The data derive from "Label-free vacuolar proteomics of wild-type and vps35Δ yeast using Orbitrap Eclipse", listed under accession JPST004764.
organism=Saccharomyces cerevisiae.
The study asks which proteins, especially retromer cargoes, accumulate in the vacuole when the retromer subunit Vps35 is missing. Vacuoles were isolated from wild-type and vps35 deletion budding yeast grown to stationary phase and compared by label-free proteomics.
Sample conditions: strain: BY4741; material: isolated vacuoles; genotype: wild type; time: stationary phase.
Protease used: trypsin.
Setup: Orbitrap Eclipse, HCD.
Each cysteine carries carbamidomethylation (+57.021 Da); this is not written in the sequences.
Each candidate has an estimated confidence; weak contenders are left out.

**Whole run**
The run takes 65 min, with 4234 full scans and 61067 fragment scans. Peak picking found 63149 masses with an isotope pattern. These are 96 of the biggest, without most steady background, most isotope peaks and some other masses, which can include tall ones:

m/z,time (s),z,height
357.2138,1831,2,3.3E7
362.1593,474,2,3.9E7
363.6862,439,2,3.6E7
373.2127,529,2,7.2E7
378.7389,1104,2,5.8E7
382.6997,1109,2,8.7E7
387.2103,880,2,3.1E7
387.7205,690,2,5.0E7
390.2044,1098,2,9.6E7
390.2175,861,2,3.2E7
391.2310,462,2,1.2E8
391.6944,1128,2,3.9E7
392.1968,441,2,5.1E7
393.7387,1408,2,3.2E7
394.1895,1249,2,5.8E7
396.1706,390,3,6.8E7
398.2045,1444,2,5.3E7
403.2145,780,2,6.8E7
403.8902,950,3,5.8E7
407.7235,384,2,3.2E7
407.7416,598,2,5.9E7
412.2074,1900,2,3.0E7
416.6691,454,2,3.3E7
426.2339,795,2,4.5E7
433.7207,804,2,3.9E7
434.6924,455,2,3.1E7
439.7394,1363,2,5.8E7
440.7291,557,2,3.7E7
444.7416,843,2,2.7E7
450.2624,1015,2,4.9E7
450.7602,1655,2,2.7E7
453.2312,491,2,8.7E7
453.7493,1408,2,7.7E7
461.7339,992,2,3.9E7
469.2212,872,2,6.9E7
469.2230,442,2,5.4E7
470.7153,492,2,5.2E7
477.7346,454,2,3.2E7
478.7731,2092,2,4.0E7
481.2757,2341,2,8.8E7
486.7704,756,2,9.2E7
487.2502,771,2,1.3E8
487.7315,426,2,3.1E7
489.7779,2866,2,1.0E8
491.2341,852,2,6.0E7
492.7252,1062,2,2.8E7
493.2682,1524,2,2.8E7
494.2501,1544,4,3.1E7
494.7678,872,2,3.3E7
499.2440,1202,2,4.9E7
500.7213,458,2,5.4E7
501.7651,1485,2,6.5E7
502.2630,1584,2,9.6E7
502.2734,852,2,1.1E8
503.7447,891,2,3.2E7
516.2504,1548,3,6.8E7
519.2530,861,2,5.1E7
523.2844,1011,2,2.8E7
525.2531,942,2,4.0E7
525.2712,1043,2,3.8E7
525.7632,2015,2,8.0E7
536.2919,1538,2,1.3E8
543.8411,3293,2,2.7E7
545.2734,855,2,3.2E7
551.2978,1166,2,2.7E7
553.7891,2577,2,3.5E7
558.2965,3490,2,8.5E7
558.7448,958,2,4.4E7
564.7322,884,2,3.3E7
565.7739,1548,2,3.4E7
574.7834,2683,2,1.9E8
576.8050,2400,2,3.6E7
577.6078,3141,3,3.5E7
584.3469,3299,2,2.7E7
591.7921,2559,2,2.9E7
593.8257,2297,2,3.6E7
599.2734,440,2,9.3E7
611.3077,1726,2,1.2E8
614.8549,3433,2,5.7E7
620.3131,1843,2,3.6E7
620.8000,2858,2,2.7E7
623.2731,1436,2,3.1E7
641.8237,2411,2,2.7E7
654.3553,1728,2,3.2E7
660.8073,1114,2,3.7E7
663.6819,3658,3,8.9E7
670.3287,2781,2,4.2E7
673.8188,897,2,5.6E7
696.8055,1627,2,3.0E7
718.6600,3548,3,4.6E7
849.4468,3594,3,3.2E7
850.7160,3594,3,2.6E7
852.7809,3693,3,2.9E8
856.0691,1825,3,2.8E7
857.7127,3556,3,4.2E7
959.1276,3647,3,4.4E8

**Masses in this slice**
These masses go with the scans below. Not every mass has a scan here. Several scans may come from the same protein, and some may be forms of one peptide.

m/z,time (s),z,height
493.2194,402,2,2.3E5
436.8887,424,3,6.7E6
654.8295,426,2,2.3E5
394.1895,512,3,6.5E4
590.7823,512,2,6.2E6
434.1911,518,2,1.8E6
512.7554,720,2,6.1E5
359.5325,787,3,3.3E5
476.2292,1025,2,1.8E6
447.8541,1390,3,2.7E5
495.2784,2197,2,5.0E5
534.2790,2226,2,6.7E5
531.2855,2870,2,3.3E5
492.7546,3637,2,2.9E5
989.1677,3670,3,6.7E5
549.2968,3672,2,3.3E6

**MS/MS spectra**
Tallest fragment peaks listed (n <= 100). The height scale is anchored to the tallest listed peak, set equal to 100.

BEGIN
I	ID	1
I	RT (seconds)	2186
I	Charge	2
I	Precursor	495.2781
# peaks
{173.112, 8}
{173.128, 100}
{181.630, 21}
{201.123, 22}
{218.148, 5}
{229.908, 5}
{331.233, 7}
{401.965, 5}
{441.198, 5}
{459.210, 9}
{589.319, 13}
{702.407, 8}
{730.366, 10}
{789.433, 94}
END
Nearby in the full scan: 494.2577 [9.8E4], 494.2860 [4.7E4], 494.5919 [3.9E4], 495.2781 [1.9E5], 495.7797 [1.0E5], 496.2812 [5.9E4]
What each peak is: y2 +AK (218.148), y3 +L (331.233), y5 +EE (589.319), y6 +L (702.407), y7 +S (789.433), b2 +SI (201.123), a2 (173.128), int. SLEE (459.210)
Leading candidate: SISLEELAK
Chance of being right: 99%
From: Uncharacterized SVF1-like protein YLR225C (YLR225C, Q05948)

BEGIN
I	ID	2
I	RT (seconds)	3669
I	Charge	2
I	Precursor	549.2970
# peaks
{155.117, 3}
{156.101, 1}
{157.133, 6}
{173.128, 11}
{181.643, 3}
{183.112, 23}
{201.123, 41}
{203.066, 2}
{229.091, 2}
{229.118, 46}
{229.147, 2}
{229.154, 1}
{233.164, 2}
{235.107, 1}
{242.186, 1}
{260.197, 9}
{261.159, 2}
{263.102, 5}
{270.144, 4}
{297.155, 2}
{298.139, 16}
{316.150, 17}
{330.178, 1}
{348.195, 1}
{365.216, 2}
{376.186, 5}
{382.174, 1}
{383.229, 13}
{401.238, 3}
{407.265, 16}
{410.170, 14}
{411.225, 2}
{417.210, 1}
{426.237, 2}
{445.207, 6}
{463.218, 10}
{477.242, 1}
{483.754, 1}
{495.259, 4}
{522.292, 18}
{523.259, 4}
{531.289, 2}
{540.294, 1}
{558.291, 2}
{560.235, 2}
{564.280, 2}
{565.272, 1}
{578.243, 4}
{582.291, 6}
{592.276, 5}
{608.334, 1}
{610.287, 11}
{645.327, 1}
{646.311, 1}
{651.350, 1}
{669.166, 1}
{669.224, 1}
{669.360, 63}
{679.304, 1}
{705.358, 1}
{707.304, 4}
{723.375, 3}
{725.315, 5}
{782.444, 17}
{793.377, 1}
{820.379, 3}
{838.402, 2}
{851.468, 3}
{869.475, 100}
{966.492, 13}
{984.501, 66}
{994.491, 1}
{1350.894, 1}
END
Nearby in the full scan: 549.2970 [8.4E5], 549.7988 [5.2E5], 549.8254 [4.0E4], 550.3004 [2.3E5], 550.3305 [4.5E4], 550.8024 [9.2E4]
What each peak is: y2 +IK (260.197), y3 +F (407.265), y4 +D (522.292), y5 +F (669.360), y6 +L (782.444), y7 +S (869.475), y8 +D (984.501), b2 +LD (229.118), b3 +S (316.150), b7 (838.402), y2-H2O (242.186), y5-H2O (651.350), y7-H2O (851.468), y7-H2O^2+ (426.237), y8-H2O (966.492), y8-H2O^2+ (483.754), b3-H2O (298.139), b4-H2O (411.225), b5-H2O (558.291), b7-H2O (820.379), a2 (201.123), precursor-H2O^2+ (540.294), int. DS (203.066), int. LF-CO (233.164), int. FD-CO (235.107), int. LF (261.159), int. FD (263.102), int. LFD (376.186), int. FDF (410.170), int. DSLF (463.218)
Leading candidate: LDSLFDFIK
Chance of being right: 99%
From: Protein disulfide-isomerase (PDI1, P17967)

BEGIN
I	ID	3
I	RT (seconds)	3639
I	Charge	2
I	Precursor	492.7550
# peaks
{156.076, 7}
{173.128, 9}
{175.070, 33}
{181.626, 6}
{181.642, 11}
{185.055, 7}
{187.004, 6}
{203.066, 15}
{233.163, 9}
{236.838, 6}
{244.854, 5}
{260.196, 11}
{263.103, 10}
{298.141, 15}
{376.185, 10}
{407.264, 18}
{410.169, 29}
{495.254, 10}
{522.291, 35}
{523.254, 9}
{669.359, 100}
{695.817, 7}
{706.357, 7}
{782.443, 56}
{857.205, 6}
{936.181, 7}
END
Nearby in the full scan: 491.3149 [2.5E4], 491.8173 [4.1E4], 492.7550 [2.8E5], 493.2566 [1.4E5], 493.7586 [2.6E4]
Against scan 2, the neutral mass is about 113.08 Da lighter. Shared peaks include scan 2's y2, y3, y4, y5 and y6. Shifted by that mass: scan 2's b3 to 203.066 (b2 here).
What each peak is: y2 +IK (260.196), y3 +F (407.264), y4 +D (522.291), y5 +F (669.359), y6 +L (782.443), b2 +DS (203.066), b2-H2O (185.055), b3-H2O (298.141), a2 (175.070), int. FD (263.103), int. LFD (376.185), int. FDF (410.169), int. LFDF (523.254)
Leading candidate: DSLFDFIK
Chance of being right: 99%
From: Protein disulfide-isomerase (PDI1, P17967)

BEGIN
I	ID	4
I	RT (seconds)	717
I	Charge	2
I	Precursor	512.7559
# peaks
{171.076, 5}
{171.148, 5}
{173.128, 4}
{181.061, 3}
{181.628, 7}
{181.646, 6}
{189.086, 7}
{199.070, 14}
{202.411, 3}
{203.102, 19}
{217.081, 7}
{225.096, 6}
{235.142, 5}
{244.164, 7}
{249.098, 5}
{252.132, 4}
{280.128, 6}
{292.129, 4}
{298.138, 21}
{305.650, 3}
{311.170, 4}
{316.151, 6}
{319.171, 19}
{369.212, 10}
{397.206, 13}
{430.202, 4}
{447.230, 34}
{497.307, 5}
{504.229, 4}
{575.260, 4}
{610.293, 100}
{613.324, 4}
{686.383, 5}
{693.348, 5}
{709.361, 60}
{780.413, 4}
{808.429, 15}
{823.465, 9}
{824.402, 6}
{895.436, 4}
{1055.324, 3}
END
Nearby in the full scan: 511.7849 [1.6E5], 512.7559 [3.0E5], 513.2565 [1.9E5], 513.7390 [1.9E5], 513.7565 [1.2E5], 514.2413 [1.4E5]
What each peak is: y3 +GSR (319.171), y4 +Q (447.230), y5 +Y (610.293), y5^2+ (305.650), y6 +V (709.361), y7 +V (808.429), b2 +ES (217.081), b3 +V (316.151), y4-NH3 (430.202), b2-H2O (199.070), b3-H2O (298.138), b4-H2O (397.206), a2 (189.086), int. YQ (292.129)
Leading candidate: ESVVYQGSR
Chance of being right: 99%
From: Protein disulfide-isomerase (PDI1, P17967)

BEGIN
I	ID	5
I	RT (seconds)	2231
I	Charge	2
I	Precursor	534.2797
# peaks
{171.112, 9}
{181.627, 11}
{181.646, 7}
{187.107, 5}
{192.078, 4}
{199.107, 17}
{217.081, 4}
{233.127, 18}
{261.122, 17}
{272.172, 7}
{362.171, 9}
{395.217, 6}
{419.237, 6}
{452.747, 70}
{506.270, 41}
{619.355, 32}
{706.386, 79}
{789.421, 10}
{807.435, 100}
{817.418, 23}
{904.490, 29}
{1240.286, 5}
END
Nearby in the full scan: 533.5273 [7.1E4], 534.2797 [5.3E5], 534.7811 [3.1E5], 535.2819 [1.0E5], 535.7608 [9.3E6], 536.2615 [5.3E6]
What each peak is: y2 +PR (272.172), y3 +F (419.237), y4 +S (506.270), y5 +I (619.355), y6 +S (706.386), y7 +T (807.435), y8 +P (904.490), y8^2+ (452.747), b2 +YP (261.122), b3 +T (362.171), y7-H2O (789.421), y7-H2O^2+ (395.217), a2 (233.127), int. PT-CO (171.112), int. PT (199.107)
Leading candidate: YPTSISFPR
Chance of being right: 99%
From: Uncharacterized SVF1-like protein YLR225C (YLR225C, Q05948)

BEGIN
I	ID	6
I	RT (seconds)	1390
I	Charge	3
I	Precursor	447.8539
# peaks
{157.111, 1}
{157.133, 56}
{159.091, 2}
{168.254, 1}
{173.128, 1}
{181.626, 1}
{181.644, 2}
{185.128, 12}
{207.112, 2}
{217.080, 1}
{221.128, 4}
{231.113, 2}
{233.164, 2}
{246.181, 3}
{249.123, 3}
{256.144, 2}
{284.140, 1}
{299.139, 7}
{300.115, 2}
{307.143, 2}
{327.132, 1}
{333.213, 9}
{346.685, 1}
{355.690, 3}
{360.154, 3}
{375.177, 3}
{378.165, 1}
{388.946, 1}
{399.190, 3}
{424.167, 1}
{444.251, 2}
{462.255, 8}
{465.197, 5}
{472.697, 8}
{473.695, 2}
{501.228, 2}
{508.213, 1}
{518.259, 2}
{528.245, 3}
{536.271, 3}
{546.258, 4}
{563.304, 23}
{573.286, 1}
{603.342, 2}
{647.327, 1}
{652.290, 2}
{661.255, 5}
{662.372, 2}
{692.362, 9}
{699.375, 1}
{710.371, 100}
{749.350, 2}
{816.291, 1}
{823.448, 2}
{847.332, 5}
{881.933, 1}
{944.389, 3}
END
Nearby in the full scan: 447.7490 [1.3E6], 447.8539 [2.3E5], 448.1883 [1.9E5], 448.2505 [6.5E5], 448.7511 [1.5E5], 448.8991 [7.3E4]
What each peak is: y2 +CK (307.143), y4 +GH (501.228), y5 +C (661.255), y6 +W (847.332), y6^2+ (424.167), y7 +P (944.389), y7^2+ (472.697), y8^2+ +A (508.213), b2 +YY (327.132), a2 (299.139), Imm-W (159.091)
Leading candidate: YYAPWCGHCK
Chance of being right: 90%
From: Protein disulfide-isomerase (PDI1, P17967)

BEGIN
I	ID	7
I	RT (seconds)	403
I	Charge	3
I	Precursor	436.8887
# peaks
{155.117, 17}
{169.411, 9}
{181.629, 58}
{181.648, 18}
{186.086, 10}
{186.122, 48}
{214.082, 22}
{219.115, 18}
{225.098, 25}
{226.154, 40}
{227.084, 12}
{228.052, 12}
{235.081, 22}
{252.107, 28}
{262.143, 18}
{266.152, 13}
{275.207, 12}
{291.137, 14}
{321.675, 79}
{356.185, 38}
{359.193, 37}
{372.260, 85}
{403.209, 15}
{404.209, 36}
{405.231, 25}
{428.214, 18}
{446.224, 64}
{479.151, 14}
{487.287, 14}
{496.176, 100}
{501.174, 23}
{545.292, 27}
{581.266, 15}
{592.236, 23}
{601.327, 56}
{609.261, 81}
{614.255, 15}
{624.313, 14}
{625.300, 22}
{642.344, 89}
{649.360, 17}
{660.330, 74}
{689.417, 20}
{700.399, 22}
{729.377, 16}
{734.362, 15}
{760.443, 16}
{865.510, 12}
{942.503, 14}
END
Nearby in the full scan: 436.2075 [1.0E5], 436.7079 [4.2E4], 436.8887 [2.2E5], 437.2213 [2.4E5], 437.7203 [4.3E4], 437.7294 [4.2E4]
What each peak is: y2 +KK (275.207), y3 +P (372.260), y4 +D (487.287), y5 +N (601.327), y6 +V (700.399), b2 +NH (252.107), b4 +DE (496.176), b5 +I (609.261), b2-NH3 (235.081), b4-NH3 (479.151), b5-NH3 (592.236), a5 (581.266)
Leading candidate: NHDEIVNDPKK
Chance of being right: 99%
From: Protein disulfide-isomerase (PDI1, P17967)
Further peaks fit a co-eluting peptide: GSSPVSPDK, charge 2, m/z 437.22; its peaks: y3 (359.193), b5 (428.214), y4 (446.224), y5 (545.292), y6 (642.344), y7 (729.377)

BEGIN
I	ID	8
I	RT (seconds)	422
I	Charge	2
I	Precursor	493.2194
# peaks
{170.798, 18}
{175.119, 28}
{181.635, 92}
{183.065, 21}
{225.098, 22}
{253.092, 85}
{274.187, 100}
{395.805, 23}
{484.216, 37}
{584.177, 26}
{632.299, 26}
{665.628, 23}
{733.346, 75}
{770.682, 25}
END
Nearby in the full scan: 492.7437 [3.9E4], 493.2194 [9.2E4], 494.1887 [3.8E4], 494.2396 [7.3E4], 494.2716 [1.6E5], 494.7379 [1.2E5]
What each peak is: y1 +R (175.119), y2 +V (274.187), y5 +END (632.299), y6 +T (733.346), b2 +DH (253.092), a2 (225.098), precursor-H2O^2+ (484.216)
Leading candidate: DHTENDVR
Chance of being right: 99%
From: Protein disulfide-isomerase (PDI1, P17967)

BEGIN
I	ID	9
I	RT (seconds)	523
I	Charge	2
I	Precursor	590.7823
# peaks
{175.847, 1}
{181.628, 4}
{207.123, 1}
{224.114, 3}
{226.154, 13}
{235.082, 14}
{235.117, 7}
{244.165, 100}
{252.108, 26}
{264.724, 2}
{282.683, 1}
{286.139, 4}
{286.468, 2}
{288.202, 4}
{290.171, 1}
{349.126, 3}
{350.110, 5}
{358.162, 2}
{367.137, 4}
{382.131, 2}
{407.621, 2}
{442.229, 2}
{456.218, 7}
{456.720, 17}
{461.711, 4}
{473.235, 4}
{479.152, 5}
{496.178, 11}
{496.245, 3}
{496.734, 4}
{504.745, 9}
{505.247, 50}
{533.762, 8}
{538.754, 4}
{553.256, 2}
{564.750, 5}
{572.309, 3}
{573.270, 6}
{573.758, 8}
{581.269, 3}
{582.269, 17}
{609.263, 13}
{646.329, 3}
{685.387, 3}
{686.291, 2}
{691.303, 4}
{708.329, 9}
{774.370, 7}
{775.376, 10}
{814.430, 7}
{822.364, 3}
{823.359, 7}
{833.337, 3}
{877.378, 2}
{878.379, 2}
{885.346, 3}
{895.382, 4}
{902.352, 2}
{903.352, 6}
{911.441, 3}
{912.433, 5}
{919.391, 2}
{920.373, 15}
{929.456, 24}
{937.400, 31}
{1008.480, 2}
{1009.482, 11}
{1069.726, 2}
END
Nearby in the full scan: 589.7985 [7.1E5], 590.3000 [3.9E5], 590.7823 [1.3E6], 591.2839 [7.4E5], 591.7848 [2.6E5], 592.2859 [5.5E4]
Relative to scan 7, the neutral mass is about 128.09 Da lighter. Recurring here: scan 7's b2, b4 and b5. Shifted by that mass: scan 7's y3 to 244.165 (y2 here), y5 to 473.235 (y4 here), y6 to 572.309 (y5 here).
What each peak is: y2 +PK (244.165), y4 +ND (473.235), y5 +V (572.309), y6 +I (685.387), y7 +E (814.430), y8 +D (929.456), y9^2+ +H (533.762), b2 +NH (252.108), b3 +D (367.137), b4 +E (496.178), b5 +I (609.263), b6 +V (708.329), b8 +ND (937.400), y2-H2O (226.154), y8-H2O (911.441), y8-NH3 (912.433), y8-NH3^2+ (456.720), b2-NH3 (235.082), b3-H2O (349.126), b3-NH3 (350.110), b4-NH3 (479.152), b6-NH3 (691.303), b8-H2O (919.391), b8-NH3 (920.373), a2 (224.114), a5 (581.269), precursor-NH3^2+ (582.269), int. DEI (358.162), int. IVND (442.229)
Leading candidate: NHDEIVNDPK
Chance of being right: 99%
From: Protein disulfide-isomerase (PDI1, P17967)

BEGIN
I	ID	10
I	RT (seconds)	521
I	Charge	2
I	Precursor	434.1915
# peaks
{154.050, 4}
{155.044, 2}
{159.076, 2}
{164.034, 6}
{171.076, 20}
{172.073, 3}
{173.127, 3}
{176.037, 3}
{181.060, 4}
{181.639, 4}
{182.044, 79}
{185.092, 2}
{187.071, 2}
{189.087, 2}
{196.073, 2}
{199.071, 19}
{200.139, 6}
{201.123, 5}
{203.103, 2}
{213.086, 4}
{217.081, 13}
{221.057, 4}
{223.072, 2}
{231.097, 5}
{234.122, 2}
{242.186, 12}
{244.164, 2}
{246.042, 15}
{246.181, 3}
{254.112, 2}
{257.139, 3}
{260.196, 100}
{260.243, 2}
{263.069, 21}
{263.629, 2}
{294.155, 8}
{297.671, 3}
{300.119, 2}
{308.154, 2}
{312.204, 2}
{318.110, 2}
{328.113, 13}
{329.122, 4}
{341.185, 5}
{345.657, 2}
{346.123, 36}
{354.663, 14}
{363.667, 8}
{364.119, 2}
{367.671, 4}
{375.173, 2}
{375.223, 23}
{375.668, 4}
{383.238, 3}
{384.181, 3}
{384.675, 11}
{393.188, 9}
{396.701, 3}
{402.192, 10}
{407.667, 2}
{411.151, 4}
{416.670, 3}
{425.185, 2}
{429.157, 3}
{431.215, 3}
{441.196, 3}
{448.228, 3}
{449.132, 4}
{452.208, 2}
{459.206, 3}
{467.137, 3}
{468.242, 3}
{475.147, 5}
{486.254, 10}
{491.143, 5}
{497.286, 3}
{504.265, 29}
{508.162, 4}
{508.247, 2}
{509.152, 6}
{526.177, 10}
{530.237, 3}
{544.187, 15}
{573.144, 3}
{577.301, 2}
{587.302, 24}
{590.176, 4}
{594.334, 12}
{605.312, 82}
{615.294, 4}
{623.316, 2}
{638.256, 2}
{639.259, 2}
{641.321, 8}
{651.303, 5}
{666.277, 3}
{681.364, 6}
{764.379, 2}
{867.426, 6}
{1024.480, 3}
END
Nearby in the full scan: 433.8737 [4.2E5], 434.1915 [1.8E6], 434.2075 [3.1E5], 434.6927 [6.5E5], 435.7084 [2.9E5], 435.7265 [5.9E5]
What each peak is: y2 +LK (260.196), y3 +D (375.223), y4 +E (504.265), y5 +T (605.312), b2 +DM(ox) (263.069), b3 +T (364.119), y2-H2O (242.186), y4-H2O (486.254), y5-H2O (587.302), y5-H2O^2+ (294.155), y6-H2O^2+ (367.671), b2-CH4SO (199.071), b3-CH4SO (300.119), b4-CH4SO (429.157), b4-H2O (475.147), b5-CH4SO (544.187), b5-H2O (590.176), precursor-CH4SO^2+ (402.192), precursor-H2O^2+ (425.185), int. TED-H2O (328.113), int. TED (346.123), int. TEDL (459.206)
Leading candidate: DM(ox)TEDLK
Chance of being right: 95%
From: Protein disulfide-isomerase (PDI1, P17967)

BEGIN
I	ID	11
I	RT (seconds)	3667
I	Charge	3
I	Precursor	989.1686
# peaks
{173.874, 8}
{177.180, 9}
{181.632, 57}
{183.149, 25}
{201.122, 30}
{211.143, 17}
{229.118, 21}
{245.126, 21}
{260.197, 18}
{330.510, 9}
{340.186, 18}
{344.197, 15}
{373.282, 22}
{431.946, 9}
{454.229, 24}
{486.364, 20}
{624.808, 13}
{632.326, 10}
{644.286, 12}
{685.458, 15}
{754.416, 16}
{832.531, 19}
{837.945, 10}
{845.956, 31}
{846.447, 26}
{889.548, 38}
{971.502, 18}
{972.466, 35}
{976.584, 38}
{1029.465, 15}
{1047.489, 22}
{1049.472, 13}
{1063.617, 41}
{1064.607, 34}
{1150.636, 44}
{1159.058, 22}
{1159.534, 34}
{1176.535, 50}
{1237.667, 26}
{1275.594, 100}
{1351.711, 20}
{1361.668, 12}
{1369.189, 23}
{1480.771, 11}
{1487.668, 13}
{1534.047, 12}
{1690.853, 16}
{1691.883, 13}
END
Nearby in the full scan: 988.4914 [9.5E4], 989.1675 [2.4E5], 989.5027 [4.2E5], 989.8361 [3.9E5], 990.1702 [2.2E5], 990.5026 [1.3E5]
What each peak is: y2 +IK (260.197), y3 +L (373.282), y4 +L (486.364), y6 +AQ (685.458), y7 +F (832.531), y8 +G (889.548), y9 +S (976.584), y10 +S (1063.617), y11 +S (1150.636), y12 +S (1237.667), y13 +N (1351.711), y14 +E (1480.771), y16^2+ +PL (845.956), y25^2+ (1369.189), b2 +VE (229.118), b6 (644.286), b9 +TFH (1029.465), b10 +F (1176.535), b11 +V (1275.594), a2 (201.122), int. PL-CO (183.149), int. PL (211.143), int. PLE (340.186), int. FVP (344.197), int. PLEN (454.229)
Leading candidate: VESDNVTFHFVPLENSSSSGFAQLLIK
Chance of being right: 99%
From: Uncharacterized SVF1-like protein YLR225C (YLR225C, Q05948)

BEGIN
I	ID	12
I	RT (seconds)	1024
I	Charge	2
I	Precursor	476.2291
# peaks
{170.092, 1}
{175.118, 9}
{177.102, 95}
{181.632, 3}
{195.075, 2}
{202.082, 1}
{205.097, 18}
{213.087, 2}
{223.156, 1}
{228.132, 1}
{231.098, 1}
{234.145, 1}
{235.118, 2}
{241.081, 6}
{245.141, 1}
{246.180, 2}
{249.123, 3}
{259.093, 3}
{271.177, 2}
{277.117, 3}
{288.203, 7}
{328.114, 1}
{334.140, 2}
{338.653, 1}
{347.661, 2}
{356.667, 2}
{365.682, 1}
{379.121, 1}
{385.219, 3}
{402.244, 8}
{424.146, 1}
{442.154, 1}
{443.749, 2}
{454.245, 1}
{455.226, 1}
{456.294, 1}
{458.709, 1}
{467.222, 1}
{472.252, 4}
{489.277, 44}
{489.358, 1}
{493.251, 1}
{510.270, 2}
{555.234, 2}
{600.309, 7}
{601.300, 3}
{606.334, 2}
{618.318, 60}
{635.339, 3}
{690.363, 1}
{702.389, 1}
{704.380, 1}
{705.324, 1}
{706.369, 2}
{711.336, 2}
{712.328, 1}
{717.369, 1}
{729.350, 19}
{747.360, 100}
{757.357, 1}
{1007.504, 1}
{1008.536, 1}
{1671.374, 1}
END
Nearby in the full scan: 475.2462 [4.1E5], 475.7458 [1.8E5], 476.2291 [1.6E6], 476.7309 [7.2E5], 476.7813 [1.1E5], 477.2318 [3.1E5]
What each peak is: y1 +R (175.118), y2 +L (288.203), y3 +N (402.244), y4 +S (489.277), y4^2+ (245.141), y5 +E (618.318), y6 +E (747.360), b2 +GF (205.097), b3 +E (334.140), y2-NH3 (271.177), y3-NH3 (385.219), y4-NH3 (472.252), y5-H2O (600.309), y6-H2O (729.350), a2 (177.102), precursor-H2O^2+ (467.222), int. SN (202.082), int. NL (228.132), int. EE-CO (231.098), int. EE-H2O (241.081), int. FE-CO (249.123), int. EE (259.093), int. FE (277.117)
Leading candidate: GFEESNLR
Chance of being right: 99%
From: Uncharacterized SVF1-like protein YLR225C (YLR225C, Q05948)

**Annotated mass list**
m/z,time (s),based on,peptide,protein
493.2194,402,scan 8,DHTENDVR,PDI1
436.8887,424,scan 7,NHDEIVNDPKK,PDI1
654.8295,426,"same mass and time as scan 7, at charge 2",NHDEIVNDPKK,PDI1
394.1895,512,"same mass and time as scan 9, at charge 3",NHDEIVNDPK,PDI1
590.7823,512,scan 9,NHDEIVNDPK,PDI1
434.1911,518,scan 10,DM(ox)TEDLK,PDI1
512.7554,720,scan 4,ESVVYQGSR,PDI1
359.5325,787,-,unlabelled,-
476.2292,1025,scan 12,GFEESNLR,YLR225C
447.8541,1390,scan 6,YYAPWCGHCK,PDI1
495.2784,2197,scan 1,SISLEELAK,YLR225C
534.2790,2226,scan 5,YPTSISFPR,YLR225C
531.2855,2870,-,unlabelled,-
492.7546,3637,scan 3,DSLFDFIK,PDI1
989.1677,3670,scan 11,VESDNVTFHFVPLENSSSSGFAQLLIK,YLR225C
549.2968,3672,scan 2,LDSLFDFIK,PDI1

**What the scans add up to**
- Scans 1, 5, 11 and 12: 4 peptides of Uncharacterized SVF1-like protein YLR225C (YLR225C, Q05948). These scans cover residues 136-162, 203-211 and 338-354 of its 407 residues.
- Scans 2, 3, 4, 6, 7, 8, 9 and 10: 8 peptides of Protein disulfide-isomerase (PDI1, P17967). These scans cover residues 318-324, 385-395, 401-410, 436-443, 463-471 and 473-481 of its 522 residues.